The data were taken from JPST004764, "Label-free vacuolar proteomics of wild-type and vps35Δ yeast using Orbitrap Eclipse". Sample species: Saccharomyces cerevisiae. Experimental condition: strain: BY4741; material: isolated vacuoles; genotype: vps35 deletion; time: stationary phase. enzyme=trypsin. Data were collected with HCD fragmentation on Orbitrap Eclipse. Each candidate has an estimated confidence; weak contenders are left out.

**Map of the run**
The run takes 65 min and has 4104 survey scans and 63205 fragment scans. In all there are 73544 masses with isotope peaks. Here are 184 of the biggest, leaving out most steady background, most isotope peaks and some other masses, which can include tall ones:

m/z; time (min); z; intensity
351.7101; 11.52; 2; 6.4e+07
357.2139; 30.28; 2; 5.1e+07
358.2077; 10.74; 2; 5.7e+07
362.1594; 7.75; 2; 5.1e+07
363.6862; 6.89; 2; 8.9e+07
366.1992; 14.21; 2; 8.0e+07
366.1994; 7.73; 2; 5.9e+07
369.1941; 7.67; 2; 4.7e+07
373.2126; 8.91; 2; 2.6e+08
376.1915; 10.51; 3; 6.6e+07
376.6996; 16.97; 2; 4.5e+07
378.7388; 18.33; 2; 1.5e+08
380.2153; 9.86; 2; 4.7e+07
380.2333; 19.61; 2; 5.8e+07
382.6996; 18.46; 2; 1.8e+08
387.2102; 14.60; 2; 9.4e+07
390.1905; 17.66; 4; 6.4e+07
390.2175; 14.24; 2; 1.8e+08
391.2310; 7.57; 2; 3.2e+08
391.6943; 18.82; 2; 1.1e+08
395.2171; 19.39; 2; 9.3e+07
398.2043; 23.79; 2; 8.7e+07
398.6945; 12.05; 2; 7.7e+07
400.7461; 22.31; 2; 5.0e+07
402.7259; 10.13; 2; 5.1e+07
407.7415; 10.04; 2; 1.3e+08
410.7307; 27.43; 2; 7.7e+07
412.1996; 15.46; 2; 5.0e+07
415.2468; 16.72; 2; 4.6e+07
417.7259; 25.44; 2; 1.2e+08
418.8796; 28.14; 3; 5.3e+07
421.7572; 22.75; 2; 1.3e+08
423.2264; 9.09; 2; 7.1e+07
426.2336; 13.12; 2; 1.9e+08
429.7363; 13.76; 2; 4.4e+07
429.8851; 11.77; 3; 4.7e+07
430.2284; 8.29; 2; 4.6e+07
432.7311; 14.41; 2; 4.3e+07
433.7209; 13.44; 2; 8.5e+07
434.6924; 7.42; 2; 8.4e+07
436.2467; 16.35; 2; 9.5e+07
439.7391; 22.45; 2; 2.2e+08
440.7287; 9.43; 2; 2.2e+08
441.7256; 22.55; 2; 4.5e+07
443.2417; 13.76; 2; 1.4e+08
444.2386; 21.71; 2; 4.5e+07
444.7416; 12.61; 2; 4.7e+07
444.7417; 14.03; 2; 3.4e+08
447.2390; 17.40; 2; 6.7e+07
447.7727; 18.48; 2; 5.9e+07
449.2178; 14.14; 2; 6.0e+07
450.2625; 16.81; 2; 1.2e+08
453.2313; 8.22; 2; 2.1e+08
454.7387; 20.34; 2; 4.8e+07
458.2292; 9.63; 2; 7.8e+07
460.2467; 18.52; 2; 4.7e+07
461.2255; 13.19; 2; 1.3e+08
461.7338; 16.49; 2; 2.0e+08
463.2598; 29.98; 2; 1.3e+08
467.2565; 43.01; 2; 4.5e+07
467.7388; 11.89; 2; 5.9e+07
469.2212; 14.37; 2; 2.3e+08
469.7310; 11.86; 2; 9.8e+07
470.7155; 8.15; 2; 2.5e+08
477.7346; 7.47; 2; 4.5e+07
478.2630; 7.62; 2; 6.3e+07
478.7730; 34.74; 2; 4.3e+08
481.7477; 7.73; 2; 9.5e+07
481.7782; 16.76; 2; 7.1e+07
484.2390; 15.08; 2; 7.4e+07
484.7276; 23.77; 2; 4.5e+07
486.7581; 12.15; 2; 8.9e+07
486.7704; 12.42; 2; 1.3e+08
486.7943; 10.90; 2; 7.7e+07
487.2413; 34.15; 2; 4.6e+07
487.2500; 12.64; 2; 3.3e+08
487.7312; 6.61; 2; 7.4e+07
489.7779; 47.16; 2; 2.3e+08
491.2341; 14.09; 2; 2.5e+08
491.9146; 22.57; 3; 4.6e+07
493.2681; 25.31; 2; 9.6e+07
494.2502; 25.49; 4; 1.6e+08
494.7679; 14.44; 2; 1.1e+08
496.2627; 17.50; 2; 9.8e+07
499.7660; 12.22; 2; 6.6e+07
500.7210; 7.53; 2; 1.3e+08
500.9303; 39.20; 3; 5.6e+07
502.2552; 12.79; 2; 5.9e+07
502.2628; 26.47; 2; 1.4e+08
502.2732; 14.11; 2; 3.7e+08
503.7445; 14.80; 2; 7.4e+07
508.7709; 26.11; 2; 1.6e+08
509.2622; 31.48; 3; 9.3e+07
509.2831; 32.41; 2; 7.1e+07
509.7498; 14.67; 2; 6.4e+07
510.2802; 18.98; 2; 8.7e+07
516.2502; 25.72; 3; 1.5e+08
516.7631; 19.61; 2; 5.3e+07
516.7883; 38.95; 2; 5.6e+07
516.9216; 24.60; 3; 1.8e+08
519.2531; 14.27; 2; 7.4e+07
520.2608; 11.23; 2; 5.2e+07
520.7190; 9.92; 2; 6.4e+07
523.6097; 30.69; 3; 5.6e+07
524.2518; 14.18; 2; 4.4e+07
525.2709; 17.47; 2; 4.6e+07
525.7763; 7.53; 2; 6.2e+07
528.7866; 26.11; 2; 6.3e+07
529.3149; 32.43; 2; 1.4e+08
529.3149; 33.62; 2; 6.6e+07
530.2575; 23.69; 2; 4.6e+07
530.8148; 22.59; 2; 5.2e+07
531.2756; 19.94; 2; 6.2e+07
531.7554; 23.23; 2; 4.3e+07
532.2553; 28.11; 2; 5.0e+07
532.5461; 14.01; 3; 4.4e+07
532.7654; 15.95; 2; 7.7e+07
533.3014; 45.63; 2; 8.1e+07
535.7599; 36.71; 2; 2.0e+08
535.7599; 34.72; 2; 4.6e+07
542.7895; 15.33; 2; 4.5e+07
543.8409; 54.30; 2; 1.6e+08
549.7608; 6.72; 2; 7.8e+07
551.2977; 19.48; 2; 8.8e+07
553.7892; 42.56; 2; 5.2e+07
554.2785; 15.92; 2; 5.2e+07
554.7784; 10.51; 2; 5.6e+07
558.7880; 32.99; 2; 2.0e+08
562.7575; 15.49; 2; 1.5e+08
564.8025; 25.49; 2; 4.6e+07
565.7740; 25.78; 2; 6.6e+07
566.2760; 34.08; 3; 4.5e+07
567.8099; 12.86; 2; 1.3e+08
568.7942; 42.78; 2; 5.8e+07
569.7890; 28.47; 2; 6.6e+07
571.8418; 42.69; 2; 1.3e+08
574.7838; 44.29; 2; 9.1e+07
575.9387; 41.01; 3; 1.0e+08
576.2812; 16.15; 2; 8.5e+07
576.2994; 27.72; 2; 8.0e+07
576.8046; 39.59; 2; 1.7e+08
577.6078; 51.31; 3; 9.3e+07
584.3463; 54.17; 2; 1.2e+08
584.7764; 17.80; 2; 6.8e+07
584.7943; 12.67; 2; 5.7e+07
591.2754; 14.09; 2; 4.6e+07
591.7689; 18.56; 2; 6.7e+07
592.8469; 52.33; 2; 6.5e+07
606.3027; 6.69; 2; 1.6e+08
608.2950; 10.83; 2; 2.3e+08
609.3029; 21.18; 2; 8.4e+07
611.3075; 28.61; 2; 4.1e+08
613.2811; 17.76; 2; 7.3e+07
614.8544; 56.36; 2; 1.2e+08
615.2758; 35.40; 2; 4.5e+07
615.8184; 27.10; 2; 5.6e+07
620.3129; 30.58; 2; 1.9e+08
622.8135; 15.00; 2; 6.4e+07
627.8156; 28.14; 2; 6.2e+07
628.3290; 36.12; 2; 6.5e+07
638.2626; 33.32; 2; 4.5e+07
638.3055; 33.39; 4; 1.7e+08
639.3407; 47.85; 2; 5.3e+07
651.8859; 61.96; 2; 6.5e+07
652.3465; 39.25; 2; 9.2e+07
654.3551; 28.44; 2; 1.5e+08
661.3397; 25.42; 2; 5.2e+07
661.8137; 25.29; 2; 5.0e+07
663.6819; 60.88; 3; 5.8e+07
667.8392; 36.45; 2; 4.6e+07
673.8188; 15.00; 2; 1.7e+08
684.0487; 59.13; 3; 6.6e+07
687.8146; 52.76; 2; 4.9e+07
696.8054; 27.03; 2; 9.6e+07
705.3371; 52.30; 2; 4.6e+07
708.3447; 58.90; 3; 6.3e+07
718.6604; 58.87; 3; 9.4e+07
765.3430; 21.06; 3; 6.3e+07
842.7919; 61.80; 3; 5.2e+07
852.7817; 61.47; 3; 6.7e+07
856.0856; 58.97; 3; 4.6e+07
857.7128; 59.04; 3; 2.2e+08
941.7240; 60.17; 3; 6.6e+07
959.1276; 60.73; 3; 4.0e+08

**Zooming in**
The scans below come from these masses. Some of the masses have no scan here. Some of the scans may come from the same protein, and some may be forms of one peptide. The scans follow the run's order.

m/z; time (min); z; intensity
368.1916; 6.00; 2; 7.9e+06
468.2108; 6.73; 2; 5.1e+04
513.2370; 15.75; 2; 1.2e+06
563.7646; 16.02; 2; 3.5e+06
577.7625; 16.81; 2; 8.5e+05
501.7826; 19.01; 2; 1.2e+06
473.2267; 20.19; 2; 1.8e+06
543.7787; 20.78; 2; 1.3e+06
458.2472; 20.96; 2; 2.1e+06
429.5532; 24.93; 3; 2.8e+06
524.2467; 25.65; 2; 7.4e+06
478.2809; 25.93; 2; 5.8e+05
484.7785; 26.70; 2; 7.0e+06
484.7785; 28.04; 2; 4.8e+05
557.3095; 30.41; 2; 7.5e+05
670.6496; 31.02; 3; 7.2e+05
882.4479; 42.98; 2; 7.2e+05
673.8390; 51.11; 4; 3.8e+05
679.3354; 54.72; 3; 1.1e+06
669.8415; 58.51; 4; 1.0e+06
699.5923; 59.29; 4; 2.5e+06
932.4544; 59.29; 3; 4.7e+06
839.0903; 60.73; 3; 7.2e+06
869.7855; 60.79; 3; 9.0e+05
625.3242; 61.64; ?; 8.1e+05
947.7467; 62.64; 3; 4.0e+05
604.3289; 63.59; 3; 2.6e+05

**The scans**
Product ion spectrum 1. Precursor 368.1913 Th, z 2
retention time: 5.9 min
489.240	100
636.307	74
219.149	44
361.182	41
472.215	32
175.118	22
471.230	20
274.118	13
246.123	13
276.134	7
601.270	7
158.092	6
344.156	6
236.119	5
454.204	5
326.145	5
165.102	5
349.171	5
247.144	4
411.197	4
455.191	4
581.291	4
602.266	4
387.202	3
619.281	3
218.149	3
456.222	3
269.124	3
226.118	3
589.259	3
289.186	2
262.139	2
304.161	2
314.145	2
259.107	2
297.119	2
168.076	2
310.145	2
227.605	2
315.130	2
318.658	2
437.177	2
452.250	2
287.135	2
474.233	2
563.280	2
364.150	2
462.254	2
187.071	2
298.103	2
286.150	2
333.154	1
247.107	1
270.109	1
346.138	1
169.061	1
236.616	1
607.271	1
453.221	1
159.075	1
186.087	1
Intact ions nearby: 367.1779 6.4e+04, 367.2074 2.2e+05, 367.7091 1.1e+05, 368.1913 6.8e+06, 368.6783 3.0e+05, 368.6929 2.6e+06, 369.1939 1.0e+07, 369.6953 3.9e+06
First choice: no reliable match

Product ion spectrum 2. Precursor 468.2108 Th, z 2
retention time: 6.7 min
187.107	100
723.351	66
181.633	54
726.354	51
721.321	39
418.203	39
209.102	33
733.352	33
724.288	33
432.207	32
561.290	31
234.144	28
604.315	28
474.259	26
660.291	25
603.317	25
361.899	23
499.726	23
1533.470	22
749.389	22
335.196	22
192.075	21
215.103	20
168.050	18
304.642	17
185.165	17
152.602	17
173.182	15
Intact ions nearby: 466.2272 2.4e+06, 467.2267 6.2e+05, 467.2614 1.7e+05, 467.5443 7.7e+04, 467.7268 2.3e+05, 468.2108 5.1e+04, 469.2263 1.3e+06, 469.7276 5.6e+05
First choice: DVC(+57.02)PETSK 98%
Source protein: Phosphatidylinositol 3-kinase VPS34 (VPS34, P22543)
Peak labels: a(2) at 187.107, b(2) at 215.103, y(2) at 234.144, y(3) at 335.196, y(5) at 561.290, y(6) at 721.321

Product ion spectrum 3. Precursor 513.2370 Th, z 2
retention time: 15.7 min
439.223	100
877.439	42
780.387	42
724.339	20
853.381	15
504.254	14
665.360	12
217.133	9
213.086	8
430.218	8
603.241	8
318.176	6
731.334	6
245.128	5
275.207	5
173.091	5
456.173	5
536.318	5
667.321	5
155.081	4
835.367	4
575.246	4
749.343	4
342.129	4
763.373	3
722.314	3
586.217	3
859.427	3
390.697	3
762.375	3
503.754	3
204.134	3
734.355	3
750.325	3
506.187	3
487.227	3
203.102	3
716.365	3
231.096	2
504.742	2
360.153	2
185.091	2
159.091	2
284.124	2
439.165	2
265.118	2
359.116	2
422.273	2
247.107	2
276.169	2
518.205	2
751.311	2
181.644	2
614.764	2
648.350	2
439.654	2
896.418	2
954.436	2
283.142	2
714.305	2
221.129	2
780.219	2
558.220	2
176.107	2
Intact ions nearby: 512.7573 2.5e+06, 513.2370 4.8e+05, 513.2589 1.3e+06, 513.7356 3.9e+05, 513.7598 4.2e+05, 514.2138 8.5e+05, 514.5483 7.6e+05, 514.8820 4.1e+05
First choice: ATEGYWNGK 99%
Source protein: 5-methyltetrahydropteroyltriglutamate--homocysteine methyltransferase (MET6, P05694)
Peak labels: b(2)-18 at 155.081, Imm-W at 159.091, b(2) at 173.091, y(2) at 204.134, b(3)-18 at 284.124, y(3) at 318.176, y(4)-17 at 487.227, y(4) at 504.254, y(5) at 667.321, y(6) at 724.339, y(7)-18 at 835.367, y(7) at 853.381, y(8) at 954.436

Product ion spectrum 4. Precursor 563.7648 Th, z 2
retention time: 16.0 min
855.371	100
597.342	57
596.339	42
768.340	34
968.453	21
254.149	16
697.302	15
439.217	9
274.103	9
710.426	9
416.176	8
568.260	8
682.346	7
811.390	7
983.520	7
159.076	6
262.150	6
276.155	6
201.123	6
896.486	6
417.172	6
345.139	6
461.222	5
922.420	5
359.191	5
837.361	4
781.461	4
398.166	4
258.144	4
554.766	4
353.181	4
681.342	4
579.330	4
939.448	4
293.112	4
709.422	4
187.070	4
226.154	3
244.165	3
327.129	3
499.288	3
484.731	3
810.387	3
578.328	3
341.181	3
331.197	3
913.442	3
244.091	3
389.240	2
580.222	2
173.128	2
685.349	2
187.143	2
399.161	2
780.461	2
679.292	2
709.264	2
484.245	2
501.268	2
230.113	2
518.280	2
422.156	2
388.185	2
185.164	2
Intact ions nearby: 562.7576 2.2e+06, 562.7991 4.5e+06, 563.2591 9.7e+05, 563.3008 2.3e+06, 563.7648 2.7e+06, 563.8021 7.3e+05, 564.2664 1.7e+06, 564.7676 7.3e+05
First choice: GTISAEEYEK 99%
Source protein: 5-methyltetrahydropteroyltriglutamate--homocysteine methyltransferase (MET6, P05694)
Peak labels: b(2) at 159.076, int(IS-28) at 173.128, int(IS) at 201.123, a(3) at 244.165, b(3)-18 at 254.149, y(2)-18 at 258.144, y(2) at 276.155, int(EY) at 293.112, a(4) at 331.197, b(4)-18 at 341.181, b(4) at 359.191, int(EEY) at 422.156, y(3) at 439.217, y(8)^2 at 484.731, y(4) at 568.260, y(5)-18 at 679.292, y(5) at 697.302, y(6) at 768.340, y(7)-18 at 837.361, y(7) at 855.371, y(8) at 968.453
Likely also present: ADQEYEIEK [z=2] - b(2) at 187.070, y(3) at 389.240, y(4) at 518.280, y(5) at 681.342, y(6) at 810.387

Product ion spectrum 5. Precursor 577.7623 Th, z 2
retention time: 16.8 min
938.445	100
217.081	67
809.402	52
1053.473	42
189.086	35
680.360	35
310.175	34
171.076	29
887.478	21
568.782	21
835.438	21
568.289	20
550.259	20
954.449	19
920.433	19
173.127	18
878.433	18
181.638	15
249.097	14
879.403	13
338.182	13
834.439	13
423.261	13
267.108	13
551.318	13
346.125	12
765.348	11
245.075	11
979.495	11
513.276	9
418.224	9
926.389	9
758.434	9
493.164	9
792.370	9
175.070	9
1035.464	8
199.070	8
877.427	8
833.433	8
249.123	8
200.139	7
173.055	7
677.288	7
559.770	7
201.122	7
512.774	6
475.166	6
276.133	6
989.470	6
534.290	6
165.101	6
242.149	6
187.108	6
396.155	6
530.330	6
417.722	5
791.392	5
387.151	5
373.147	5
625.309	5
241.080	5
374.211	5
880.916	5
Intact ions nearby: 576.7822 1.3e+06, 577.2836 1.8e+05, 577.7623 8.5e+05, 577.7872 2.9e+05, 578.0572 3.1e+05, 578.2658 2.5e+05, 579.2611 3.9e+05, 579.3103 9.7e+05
First choice: TDEEEQLYK 99%
Source protein: Nucleoporin NUP85 (NUP85, P46673)
Peak labels: a(2) at 189.086, b(2)-18 at 199.070, b(2) at 217.081, int(QL) at 242.149, int(DE) at 245.075, y(2) at 310.175, b(3) at 346.125, int(EEQ) at 387.151, y(3) at 423.261, b(4) at 475.166, y(4)-17 at 534.290, y(4) at 551.318, y(5) at 680.360, y(6)-18 at 791.392, y(6)-17 at 792.370, y(6) at 809.402, y(7)-18 at 920.433, y(7) at 938.445, y(8)-18 at 1035.464, y(8) at 1053.473

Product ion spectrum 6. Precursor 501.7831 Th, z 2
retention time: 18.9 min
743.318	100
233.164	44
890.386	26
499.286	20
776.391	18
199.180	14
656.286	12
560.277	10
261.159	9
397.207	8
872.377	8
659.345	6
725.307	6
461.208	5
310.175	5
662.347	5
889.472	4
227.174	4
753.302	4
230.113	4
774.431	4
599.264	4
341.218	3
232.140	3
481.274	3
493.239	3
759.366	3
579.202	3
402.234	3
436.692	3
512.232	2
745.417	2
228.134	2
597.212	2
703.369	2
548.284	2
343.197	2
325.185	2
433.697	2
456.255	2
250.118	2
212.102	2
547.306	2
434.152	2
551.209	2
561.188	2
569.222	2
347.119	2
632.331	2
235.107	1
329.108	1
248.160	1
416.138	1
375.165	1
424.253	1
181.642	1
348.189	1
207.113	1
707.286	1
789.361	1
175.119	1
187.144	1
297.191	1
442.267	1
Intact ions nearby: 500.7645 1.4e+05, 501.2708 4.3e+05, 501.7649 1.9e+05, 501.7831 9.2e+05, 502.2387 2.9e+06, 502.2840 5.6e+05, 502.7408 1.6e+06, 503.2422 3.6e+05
First choice: IINYPPGTK 99%
Source protein: Phosphatidylinositol 3-kinase VPS34 (VPS34, P22543)
Peak labels: a(2) at 199.180, b(2) at 227.174, y(2) at 248.160, b(3) at 341.218, y(4) at 402.234, y(5)-18 at 481.274, y(5) at 499.286, y(6) at 662.347, y(7)-17 at 759.366, y(7) at 776.391, y(8) at 889.472
Likely also present: LFSGSDSYK [z=2] - b(2) at 261.159, y(2) at 310.175, b(3) at 348.189, y(3) at 397.207, y(4) at 512.232, y(5) at 599.264, y(6) at 656.286, y(7) at 743.318, y(8) at 890.386

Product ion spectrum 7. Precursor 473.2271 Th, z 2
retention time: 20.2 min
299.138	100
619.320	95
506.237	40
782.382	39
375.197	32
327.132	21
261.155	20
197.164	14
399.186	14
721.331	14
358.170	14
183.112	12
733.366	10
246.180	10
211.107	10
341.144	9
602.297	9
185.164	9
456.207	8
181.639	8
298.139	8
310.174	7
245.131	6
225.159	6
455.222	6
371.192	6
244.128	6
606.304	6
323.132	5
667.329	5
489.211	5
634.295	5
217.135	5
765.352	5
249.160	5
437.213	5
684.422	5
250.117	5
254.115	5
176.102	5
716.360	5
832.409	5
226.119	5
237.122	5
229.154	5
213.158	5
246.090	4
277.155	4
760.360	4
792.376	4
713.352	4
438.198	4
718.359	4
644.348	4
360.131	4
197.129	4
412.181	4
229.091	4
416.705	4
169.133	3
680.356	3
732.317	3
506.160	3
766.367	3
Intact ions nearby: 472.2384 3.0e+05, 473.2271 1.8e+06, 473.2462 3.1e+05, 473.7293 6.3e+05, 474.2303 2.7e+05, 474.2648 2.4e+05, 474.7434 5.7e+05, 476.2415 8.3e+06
First choice: YYLMNNK 99%
Source protein: Phosphatidylinositol 3-kinase VPS34 (VPS34, P22543)
Peak labels: int(LM-28) at 217.135, int(NN) at 229.091, y(2)-17 at 244.128, int(LM) at 245.131, int(MN) at 246.090, int(YL-28) at 249.160, y(2) at 261.155, int(YL) at 277.155, a(2) at 299.138, b(2) at 327.132, y(3)-17 at 358.170, int(MNN) at 360.131, y(3) at 375.197, y(4)-17 at 489.211, y(4) at 506.237, y(5)-17 at 602.297, y(5) at 619.320, y(6)-17 at 765.352, y(6) at 782.382

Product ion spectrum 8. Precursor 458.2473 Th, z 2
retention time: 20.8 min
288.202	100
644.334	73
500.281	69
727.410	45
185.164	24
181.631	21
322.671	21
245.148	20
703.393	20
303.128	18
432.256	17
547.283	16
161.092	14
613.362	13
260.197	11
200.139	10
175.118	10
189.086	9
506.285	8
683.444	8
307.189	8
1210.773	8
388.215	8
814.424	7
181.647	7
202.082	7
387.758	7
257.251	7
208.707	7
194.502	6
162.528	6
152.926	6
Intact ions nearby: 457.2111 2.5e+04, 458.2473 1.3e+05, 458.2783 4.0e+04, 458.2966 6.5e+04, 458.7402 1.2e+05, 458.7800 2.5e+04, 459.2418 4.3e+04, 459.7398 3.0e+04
First choice: TSNIPDIR 99%
Source protein: Phosphatidylinositol 3-kinase VPS34 (VPS34, P22543)
Peak labels: a(2) at 161.092, y(1) at 175.118, b(2) at 189.086, int(SN) at 202.082, y(2) at 288.202, b(3) at 303.128, y(5)^2 at 307.189, y(4) at 500.281, y(5) at 613.362, y(6) at 727.410

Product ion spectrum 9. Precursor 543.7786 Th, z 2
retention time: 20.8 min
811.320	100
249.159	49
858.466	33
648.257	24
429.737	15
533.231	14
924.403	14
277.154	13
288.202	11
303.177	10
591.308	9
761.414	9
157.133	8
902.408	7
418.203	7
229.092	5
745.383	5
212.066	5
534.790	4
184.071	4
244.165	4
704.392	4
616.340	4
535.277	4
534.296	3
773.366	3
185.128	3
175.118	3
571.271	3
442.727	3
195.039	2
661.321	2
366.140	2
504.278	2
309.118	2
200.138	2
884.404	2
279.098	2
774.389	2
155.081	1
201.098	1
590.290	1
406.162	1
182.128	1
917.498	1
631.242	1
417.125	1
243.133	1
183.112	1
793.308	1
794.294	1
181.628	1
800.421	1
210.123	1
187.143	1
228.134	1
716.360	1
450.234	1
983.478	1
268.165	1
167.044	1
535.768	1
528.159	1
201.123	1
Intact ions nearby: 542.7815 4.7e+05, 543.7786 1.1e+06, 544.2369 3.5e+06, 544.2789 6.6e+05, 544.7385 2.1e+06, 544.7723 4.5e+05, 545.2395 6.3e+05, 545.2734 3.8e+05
First choice: NNPGLSTDLR 99%
Source protein: Phosphatidylinositol 3-kinase VPS34 (VPS34, P22543)
Peak labels: y(1) at 175.118, a(2) at 201.098, b(2)-17 at 212.066, b(2) at 229.092, int(PGL) at 268.165, y(2) at 288.202, b(3)-17 at 309.118, b(4)-17 at 366.140, y(8)^2 at 429.737, y(4) at 504.278, int(PGLSTD) at 571.271, y(5) at 591.308, y(6) at 704.392, y(7) at 761.414, y(8) at 858.466

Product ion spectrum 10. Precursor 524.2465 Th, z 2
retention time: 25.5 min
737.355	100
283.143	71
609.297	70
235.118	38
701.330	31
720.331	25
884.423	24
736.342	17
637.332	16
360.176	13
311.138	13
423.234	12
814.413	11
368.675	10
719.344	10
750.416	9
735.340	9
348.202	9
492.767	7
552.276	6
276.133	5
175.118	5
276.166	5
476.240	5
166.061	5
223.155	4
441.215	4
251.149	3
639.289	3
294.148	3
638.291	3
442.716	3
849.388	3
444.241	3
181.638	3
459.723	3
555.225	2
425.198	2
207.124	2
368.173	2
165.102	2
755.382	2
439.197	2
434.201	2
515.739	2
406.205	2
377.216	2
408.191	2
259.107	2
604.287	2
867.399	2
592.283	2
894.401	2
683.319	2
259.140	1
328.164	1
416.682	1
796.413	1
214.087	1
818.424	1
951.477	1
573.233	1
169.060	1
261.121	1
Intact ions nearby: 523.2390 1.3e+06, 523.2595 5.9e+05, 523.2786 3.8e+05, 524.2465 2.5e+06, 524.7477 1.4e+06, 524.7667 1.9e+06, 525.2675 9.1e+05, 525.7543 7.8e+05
First choice: YFQGEFTR 99%
Source protein: Phosphatidylinositol 3-kinase VPS34 (VPS34, P22543)
Peak labels: y(1) at 175.118, y(2)-17 at 259.140, int(FQ) at 276.133, y(2) at 276.166, a(2) at 283.143, b(2) at 311.138, y(6)-18^2 at 360.176, y(3)-17 at 406.205, y(3) at 423.234, y(7)-17^2 at 434.201, b(3) at 439.197, y(7)^2 at 442.716, p-17^2 at 515.739, y(4) at 552.276, y(5) at 609.297, y(6)-18 at 719.344, y(6)-17 at 720.331, y(6) at 737.355, y(7)-17 at 867.399, y(7) at 884.423

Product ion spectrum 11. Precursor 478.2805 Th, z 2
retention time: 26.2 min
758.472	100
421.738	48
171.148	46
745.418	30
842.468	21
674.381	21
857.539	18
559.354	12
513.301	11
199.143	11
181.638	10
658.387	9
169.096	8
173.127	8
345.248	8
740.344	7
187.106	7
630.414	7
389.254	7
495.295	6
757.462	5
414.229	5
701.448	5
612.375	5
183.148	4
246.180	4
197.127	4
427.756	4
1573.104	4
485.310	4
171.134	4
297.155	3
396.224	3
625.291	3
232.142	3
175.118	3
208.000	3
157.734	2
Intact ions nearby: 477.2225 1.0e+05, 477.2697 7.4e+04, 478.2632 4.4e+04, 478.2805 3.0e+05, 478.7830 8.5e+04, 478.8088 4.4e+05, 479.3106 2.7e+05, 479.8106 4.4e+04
First choice: IPADGIITR 99%
Source protein: Copper-transporting ATPase (CCC2, P38995)
Peak labels: y(1) at 175.118, a(2) at 183.148, y(8)^2 at 421.738, y(4)-17 at 485.310, y(5) at 559.354, y(6) at 674.381, y(7) at 745.418, y(8) at 842.468

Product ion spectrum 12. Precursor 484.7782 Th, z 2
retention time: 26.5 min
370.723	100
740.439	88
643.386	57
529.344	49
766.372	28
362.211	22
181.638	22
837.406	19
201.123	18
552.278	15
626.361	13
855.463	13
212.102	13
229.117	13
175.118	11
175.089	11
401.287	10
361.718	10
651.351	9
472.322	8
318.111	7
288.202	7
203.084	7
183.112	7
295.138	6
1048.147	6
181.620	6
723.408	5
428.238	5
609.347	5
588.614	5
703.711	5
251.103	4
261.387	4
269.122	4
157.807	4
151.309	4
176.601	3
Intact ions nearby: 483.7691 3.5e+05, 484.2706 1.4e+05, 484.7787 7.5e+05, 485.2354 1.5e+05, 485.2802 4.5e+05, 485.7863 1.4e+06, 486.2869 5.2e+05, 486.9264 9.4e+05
First choice: IDPNGAILR 99%
Source protein: Phosphatidylinositol 3-kinase VPS34 (VPS34, P22543)
Peak labels: y(1) at 175.118, a(2) at 201.123, int(PN) at 212.102, b(2) at 229.117, int(PNG) at 269.122, y(2) at 288.202, y(7)-17^2 at 362.211, y(7)^2 at 370.723, y(3) at 401.287, y(8)^2 at 428.238, y(4) at 472.322, y(5) at 529.344, y(6)-17 at 626.361, y(6) at 643.386, y(7)-17 at 723.408, y(7) at 740.439, y(8) at 855.463
Likely also present: MADVTFER [z=2] - b(2) at 203.084, b(3) at 318.111, y(4) at 552.278, y(6) at 766.372, y(7) at 837.406

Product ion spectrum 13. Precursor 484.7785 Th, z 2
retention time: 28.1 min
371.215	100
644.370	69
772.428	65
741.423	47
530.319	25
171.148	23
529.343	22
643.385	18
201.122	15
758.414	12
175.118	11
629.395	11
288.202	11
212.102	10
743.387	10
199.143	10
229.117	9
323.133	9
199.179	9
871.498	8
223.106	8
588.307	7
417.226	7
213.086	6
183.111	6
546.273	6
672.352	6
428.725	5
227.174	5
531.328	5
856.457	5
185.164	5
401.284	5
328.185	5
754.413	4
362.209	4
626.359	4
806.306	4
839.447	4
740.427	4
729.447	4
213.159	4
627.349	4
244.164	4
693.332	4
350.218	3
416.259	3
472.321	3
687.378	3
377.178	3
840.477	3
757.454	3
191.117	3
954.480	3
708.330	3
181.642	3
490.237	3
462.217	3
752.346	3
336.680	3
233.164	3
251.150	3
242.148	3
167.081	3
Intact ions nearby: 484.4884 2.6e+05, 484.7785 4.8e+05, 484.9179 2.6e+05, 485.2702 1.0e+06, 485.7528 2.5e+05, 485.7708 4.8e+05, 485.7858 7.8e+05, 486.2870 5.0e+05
The same precursor as scan 12, but 2 min later. Shared peaks include that scan's b(2), y(1), y(2), y(3), y(4), y(5) and y(6).
First choice: IDPNGAILR 99%
Source protein: Phosphatidylinositol 3-kinase VPS34 (VPS34, P22543)
Peak labels: y(1) at 175.118, a(2) at 201.122, b(2) at 229.117, y(2) at 288.202, y(7)-17^2 at 362.209, y(3) at 401.284, y(4) at 472.321, y(5) at 529.343, y(6)-17 at 626.359, y(6) at 643.385

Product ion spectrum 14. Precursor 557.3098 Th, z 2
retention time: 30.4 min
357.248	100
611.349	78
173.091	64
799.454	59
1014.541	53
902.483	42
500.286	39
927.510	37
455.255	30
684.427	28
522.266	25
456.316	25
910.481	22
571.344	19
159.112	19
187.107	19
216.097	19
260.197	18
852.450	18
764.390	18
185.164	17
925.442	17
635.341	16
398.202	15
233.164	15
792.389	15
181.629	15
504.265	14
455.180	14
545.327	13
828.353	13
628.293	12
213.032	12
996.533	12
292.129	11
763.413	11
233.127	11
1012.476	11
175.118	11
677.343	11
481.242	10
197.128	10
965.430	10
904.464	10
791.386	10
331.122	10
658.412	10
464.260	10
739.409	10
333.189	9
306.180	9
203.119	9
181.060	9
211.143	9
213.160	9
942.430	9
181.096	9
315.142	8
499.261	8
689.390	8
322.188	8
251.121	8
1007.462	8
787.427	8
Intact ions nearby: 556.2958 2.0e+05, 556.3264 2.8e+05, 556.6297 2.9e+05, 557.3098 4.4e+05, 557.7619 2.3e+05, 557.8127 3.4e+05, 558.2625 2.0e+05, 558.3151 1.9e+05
First choice: VSQDLDVPLK 99%
Source protein: Phosphatidylinositol 3-kinase VPS34 (VPS34, P22543)
Peak labels: a(2) at 159.112, b(2) at 187.107, y(2) at 260.197, int(SQD) at 331.122, y(3) at 357.248, y(8)-18^2 at 455.255, y(4) at 456.316, y(8)^2 at 464.260, y(9)-17^2 at 499.261, y(5) at 571.344, y(6) at 684.427, y(7) at 799.454, y(8)-17 at 910.481, y(8) at 927.510, y(9)-18 at 996.533, y(9) at 1014.541

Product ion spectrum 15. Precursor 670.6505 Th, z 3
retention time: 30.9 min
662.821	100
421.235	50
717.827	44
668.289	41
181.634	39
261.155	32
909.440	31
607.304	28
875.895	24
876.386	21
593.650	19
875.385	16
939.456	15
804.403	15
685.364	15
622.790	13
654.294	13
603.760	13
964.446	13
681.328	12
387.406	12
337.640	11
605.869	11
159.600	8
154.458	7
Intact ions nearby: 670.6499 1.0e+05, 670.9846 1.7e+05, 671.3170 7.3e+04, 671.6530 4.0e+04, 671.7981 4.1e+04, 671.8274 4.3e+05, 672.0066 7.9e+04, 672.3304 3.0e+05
First choice: FRYDVIDHC(+57.02)EVVTDNK 90%
Source protein: Phosphatidylinositol 3-kinase VPS34 (VPS34, P22543)
Peak labels: y(2) at 261.155, b(9)^2 at 603.760, b(10)^2 at 668.289, b(5) at 681.328, b(11)^2 at 717.827, y(7) at 804.403, b(14)^2 at 875.385, b(7) at 909.440, y(8) at 964.446

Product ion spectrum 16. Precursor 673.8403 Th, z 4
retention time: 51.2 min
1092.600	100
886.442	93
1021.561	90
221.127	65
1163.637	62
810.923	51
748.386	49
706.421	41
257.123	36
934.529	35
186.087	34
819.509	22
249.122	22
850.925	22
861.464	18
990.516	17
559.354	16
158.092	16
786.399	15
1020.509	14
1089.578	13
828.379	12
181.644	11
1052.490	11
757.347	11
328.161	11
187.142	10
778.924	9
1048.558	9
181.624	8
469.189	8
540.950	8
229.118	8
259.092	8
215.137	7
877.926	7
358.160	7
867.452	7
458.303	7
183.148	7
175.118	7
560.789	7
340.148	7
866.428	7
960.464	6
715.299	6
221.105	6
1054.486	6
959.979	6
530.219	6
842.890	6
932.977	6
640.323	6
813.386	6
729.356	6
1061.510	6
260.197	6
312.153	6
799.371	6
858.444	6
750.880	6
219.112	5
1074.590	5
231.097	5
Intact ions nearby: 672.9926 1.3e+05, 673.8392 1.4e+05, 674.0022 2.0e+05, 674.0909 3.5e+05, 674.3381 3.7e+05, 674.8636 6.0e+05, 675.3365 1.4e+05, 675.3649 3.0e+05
First choice: ANANSGEAIMIPITLDIEHM(+15.99)GHTIK 90%
Source protein: Chromatin structure-remodeling complex subunit SFH1 (SFH1, Q06168)
Peak labels: a(2) at 158.092, b(2) at 186.087, b(3) at 257.123, y(2) at 260.197, y(14)^3 at 540.950, b(8) at 715.299, y(14)-64^2 at 778.924, y(14)^2 at 810.923, b(9) at 828.379, y(15)^2 at 867.452, y(16)^2 at 932.977, b(11)-18 at 1054.486, y(19)^2 at 1089.578

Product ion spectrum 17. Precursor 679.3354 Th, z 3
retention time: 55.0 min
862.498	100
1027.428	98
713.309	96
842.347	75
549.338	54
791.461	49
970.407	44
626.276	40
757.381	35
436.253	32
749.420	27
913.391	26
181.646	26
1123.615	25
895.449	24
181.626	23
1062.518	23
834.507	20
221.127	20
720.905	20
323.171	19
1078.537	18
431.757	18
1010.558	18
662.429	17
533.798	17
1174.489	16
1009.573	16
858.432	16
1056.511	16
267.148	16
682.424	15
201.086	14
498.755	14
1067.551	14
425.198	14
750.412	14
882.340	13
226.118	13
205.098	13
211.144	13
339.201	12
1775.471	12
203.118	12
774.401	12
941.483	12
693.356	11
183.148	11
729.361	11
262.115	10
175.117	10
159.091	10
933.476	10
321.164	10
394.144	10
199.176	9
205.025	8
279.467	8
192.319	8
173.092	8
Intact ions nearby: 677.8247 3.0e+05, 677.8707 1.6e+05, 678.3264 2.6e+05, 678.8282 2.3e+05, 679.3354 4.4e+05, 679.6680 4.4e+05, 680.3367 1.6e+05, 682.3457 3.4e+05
First choice: LPPQIIEAFGGAESSNYDK 98%
Source protein: Phosphatidylinositol 3-kinase VPS34 (VPS34, P22543)
Peak labels: int(EA-28) at 173.092, a(2) at 183.148, int(EA) at 201.086, int(FG) at 205.098, b(2) at 211.144, int(PQ) at 226.118, int(FGG) at 262.115, int(PPQ) at 323.171, int(PQI) at 339.201, y(3) at 425.198, b(4) at 436.253, b(5) at 549.338, y(5) at 626.276, b(6) at 662.429, y(6) at 713.309, b(7) at 791.461, a(8) at 834.507, y(7) at 842.347, b(8) at 862.498, y(8) at 913.391, y(9) at 970.407, b(9) at 1009.573, y(10) at 1027.428, b(11) at 1123.615, y(11) at 1174.489

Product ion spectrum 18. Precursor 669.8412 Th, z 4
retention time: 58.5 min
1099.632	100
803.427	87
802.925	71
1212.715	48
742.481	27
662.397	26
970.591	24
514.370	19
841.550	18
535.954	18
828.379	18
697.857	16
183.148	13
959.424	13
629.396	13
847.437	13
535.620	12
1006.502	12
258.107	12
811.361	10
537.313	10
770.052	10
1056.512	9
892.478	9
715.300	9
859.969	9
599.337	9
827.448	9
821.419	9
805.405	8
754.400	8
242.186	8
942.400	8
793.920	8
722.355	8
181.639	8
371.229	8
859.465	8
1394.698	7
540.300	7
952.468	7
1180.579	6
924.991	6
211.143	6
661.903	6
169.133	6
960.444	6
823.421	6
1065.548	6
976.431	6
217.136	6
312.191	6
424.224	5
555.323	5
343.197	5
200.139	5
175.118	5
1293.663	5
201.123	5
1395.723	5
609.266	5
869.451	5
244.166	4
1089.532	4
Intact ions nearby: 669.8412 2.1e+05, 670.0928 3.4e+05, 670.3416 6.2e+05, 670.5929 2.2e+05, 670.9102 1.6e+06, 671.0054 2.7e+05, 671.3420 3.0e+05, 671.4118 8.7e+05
Against scan 16, this peptide measures about 16.00 Da lighter. The peaks in common include scan 16's b(8) and b(9). Moved by the same mass, divided by the ion's charge: that scan's y(14)^2 to 802.925, y(14)^3 to 535.620, y(15)^2 to 859.465, y(16)^2 to 924.991.
First choice: ANANSGEAIMIPITLDIEHMGHTIK 99%
Source protein: Chromatin structure-remodeling complex subunit SFH1 (SFH1, Q06168)
Peak labels: y(2)-18 at 242.186, int(GEA) at 258.107, int(PIT) at 312.191, y(14)^3 at 535.620, y(14)^3+i at 535.954, y(5)-18 at 537.313, int(PITLD) at 540.300, y(5) at 555.323, y(12)^2 at 697.857, b(8) at 715.300, y(13)^2 at 754.400, y(14)-18^2 at 793.920, y(14)^2 at 802.925, y(14)^2+i at 803.427, y(7)-18 at 805.405, b(9)-17 at 811.361, y(7) at 823.421, b(9) at 828.379, y(15)^2 at 859.465, y(15)^2+i at 859.969, y(16)^2 at 924.991, b(10)-17 at 942.400, y(8) at 952.468, b(10) at 959.424, y(9) at 1065.548, y(10) at 1180.579, y(11) at 1293.663, y(12) at 1394.698

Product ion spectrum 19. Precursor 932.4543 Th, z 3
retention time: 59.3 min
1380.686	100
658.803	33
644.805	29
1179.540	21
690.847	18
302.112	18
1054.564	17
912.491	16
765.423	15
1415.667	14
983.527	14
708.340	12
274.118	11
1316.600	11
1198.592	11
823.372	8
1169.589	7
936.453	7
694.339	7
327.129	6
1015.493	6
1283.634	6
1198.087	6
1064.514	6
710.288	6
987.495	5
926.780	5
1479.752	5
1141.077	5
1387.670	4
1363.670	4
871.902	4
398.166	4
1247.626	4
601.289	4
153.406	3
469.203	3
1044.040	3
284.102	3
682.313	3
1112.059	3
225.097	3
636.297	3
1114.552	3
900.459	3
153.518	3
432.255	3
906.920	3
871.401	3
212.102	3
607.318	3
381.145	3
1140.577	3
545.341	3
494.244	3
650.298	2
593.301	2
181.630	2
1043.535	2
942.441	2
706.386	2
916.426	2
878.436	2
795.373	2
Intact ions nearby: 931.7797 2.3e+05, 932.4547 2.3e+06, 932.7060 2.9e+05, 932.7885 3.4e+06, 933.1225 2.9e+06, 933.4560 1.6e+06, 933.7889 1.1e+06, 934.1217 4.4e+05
First choice: DWVDGHLIQDHVPNDAAFGYLSGIR 99%
Source protein: Chromatin structure-remodeling complex subunit SFH1 (SFH1, Q06168)
Peak labels: int(PN) at 212.102, a(2) at 274.118, b(2)-18 at 284.102, b(2) at 302.112, int(PND) at 327.129, int(PNDA) at 398.166, y(4) at 432.255, int(PNDAA) at 469.203, y(5) at 545.341, b(11)^2 at 658.803, y(13)^2 at 690.847, b(12)^2 at 708.340, b(6) at 710.288, y(7) at 765.423, a(7) at 795.373, b(7) at 823.372, b(15)^2 at 871.401, b(15)^2+i at 871.902, b(16)^2 at 906.920, y(8) at 912.491, p-17^3 at 926.780, b(8) at 936.453, b(17)^2 at 942.441, y(9) at 983.527, y(19)^2 at 1043.535, y(19)^2+i at 1044.040, y(10) at 1054.564, b(9) at 1064.514, y(20)^2 at 1112.059, y(21)^2 at 1140.577, y(21)^2+i at 1141.077, y(11) at 1169.589, b(10) at 1179.540, y(22)^2 at 1198.087, y(22)^2+i at 1198.592, y(23)^2 at 1247.626, y(12) at 1283.634, b(11) at 1316.600, y(13)-17 at 1363.670, y(13) at 1380.686, a(12) at 1387.670, b(12) at 1415.667, y(14) at 1479.752

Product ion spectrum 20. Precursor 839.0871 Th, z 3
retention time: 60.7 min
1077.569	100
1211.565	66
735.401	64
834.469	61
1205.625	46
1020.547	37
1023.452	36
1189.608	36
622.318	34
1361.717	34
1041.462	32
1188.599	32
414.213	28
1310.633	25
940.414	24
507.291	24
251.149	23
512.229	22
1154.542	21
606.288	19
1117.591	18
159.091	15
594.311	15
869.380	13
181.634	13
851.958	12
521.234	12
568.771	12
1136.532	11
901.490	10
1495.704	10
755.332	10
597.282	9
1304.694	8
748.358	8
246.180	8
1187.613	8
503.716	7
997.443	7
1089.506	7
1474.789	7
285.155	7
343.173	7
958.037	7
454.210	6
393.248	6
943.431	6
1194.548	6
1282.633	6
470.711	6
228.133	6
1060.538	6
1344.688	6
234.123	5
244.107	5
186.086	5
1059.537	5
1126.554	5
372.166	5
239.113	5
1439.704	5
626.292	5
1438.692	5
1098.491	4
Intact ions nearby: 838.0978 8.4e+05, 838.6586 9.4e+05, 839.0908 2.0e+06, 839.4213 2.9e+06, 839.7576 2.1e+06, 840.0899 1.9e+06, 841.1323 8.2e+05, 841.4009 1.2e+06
First choice: LHYPDENATLGVQGWVLDNFVK 99%
Source protein: Phosphatidylinositol 3-kinase VPS34 (VPS34, P22543)
Peak labels: Imm-W at 159.091, int(NA) at 186.086, int(VQ) at 228.133, int(GW) at 244.107, y(2) at 246.180, b(2) at 251.149, int(GVQ) at 285.155, int(GWV) at 343.173, int(QGW) at 372.166, y(3) at 393.248, b(3) at 414.213, b(8)^2 at 470.711, y(4) at 507.291, b(9)-18^2 at 512.229, b(9)^2 at 521.234, b(10)-18^2 at 568.771, y(10)-18^2 at 594.311, b(11)-18^2 at 597.282, b(11)^2 at 606.288, y(5) at 622.318, b(5) at 626.292, y(6) at 735.401, b(14)^2 at 748.358, b(6) at 755.332, y(7) at 834.469, b(7) at 869.380, b(8) at 940.414, y(8) at 1020.547, b(9)-18 at 1023.452, b(9) at 1041.462, y(9)-17 at 1060.538, y(9) at 1077.569, a(10) at 1126.554, b(10)-18 at 1136.532, b(10) at 1154.542, y(10)-18 at 1187.613, y(10)-17 at 1188.599, y(10)-17+i at 1189.608, b(11)-17 at 1194.548, y(10) at 1205.625, b(11) at 1211.565, a(12) at 1282.633, y(11) at 1304.694, b(12) at 1310.633, y(12)-17 at 1344.688, y(12) at 1361.717, b(13) at 1438.692, b(13)+i at 1439.704, y(13) at 1474.789, b(14) at 1495.704

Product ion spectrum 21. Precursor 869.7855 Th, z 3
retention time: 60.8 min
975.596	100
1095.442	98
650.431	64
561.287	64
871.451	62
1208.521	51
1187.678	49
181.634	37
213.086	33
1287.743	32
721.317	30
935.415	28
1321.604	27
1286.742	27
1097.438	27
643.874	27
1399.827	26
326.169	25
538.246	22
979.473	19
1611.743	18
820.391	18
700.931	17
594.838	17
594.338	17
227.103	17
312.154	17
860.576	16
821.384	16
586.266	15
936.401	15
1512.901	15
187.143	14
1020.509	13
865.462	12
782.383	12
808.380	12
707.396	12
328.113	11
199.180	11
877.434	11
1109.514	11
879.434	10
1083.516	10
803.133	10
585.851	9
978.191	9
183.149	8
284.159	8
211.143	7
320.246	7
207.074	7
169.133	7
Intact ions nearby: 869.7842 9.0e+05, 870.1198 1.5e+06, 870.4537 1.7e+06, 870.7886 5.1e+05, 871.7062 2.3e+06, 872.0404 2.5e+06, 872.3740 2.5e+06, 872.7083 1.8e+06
First choice: VRPIALPLDPDVLIC(+57.02)DVC(+57.02)PETSK 99%
Source protein: Phosphatidylinositol 3-kinase VPS34 (VPS34, P22543)
Peak labels: int(PI-28) at 183.149, int(PI) at 211.143, int(DP) at 213.086, int(PE) at 227.103, int(PDV) at 312.154, int(PLD) at 326.169, int(DPD) at 328.113, int(PLDPD) at 538.246, y(5) at 561.287, b(11)^2 at 594.338, b(11)^2+i at 594.838, b(12)^2 at 643.874, b(6) at 650.431, y(6) at 721.317, y(14)-17^2 at 808.380, y(7) at 820.391, b(8) at 860.576, y(8) at 935.415, b(9) at 975.596, y(17)^2 at 979.473, y(9) at 1095.442, b(11) at 1187.678, y(10) at 1208.521, b(12) at 1286.742, b(12)+i at 1287.743, y(11) at 1321.604, b(13) at 1399.827, b(14) at 1512.901

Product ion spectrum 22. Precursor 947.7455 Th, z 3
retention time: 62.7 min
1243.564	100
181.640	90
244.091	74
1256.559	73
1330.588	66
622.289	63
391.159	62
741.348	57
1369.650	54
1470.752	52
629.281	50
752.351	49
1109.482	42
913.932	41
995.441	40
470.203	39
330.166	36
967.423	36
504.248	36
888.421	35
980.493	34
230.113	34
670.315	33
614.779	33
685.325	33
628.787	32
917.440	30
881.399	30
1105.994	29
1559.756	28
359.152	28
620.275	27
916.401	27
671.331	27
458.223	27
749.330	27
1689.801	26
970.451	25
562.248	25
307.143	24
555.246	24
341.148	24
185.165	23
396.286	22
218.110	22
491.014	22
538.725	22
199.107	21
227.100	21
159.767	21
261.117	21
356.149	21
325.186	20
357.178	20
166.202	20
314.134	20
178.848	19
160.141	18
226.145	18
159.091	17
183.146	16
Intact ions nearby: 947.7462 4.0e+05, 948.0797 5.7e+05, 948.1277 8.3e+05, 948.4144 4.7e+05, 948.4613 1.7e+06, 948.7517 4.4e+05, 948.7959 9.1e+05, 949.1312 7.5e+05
First choice: DQFLWNYNDDSISPEEFASIYC(+57.02)K 99%
Source protein: Chromatin structure-remodeling complex subunit SFH1 (SFH1, Q06168)
Peak labels: Imm-W at 159.091, b(2) at 244.091, y(2) at 307.143, int(SPE) at 314.134, b(3) at 391.159, y(3) at 470.203, b(4) at 504.248, y(10)^2 at 622.289, y(5) at 670.315, y(6) at 741.348, y(7) at 888.421, b(7) at 967.423, y(10) at 1243.564, y(11) at 1330.588

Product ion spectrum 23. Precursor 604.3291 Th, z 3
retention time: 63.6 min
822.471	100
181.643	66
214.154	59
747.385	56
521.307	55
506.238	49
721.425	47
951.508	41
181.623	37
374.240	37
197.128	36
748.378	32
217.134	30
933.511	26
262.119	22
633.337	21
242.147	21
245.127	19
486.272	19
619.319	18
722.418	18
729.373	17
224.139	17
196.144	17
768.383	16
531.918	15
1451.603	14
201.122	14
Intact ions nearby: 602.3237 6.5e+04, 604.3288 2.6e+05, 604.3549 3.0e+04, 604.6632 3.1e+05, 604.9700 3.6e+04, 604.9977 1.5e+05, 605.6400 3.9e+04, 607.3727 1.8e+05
First choice: QIPFFNLETSIFNLK 99%
Source protein: Phosphatidylinositol 3-kinase VPS34 (VPS34, P22543)
Peak labels: int(SI) at 201.122, a(2) at 214.154, int(PF-28) at 217.134, b(2)-18 at 224.139, b(2) at 242.147, int(PF) at 245.127, int(FN) at 262.119, y(3) at 374.240, b(4) at 486.272, int(PFFN) at 506.238, y(4) at 521.307, int(PFFNL) at 619.319, b(5) at 633.337, y(6) at 721.425, b(6)-18 at 729.373, b(6) at 747.385, y(7) at 822.471, y(8)-18 at 933.511, y(8) at 951.508

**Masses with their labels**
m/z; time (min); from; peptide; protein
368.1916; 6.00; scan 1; unassigned; -
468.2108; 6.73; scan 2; DVC(+57.02)PETSK; VPS34
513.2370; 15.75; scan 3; ATEGYWNGK; MET6
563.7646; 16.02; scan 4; GTISAEEYEK; MET6
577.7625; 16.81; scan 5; TDEEEQLYK; NUP85
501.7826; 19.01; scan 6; IINYPPGTK; VPS34
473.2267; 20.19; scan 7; YYLMNNK; VPS34
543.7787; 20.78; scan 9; NNPGLSTDLR; VPS34
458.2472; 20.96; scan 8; TSNIPDIR; VPS34
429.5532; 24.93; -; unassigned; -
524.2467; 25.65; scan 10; YFQGEFTR; VPS34
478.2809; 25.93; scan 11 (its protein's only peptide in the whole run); IPADGIITR; CCC2 (rests on one peptide)
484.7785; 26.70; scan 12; IDPNGAILR; VPS34
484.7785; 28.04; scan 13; IDPNGAILR; VPS34
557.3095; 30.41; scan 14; VSQDLDVPLK; VPS34
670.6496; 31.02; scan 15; FRYDVIDHC(+57.02)EVVTDNK; VPS34
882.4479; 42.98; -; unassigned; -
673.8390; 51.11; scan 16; ANANSGEAIMIPITLDIEHM(+15.99)GHTIK; SFH1
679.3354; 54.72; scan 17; LPPQIIEAFGGAESSNYDK; VPS34
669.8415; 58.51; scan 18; ANANSGEAIMIPITLDIEHMGHTIK; SFH1
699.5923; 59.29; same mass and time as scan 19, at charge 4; DWVDGHLIQDHVPNDAAFGYLSGIR; SFH1
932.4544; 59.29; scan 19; DWVDGHLIQDHVPNDAAFGYLSGIR; SFH1
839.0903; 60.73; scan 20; LHYPDENATLGVQGWVLDNFVK; VPS34
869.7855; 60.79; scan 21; VRPIALPLDPDVLIC(+57.02)DVC(+57.02)PETSK; VPS34
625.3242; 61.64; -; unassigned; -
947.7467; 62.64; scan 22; DQFLWNYNDDSISPEEFASIYC(+57.02)K; SFH1
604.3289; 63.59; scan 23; QIPFFNLETSIFNLK; VPS34

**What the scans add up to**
- Scans 2, 6, 7, 8, 9, 10, 12, 13, 14, 15, 17, 20, 21 and 23: 13 peptides of Phosphatidylinositol 3-kinase VPS34 (VPS34, P22543). These scans cover residues 10-19, 119-133, 146-161, 169-176, 234-243, 310-318, 332-338, 576-598, 694-715, 767-785 and 813-829 of its 875 residues.
- Scans 3 and 4: 2 peptides of 5-methyltetrahydropteroyltriglutamate--homocysteine methyltransferase (MET6, P05694). These scans cover residues 21-29 and 463-472 of its 767 residues.
- Scans 16, 18, 19 and 22: 3 peptides of Chromatin structure-remodeling complex subunit SFH1 (SFH1, Q06168). These scans cover residues 194-241 and 342-366 of its 426 residues.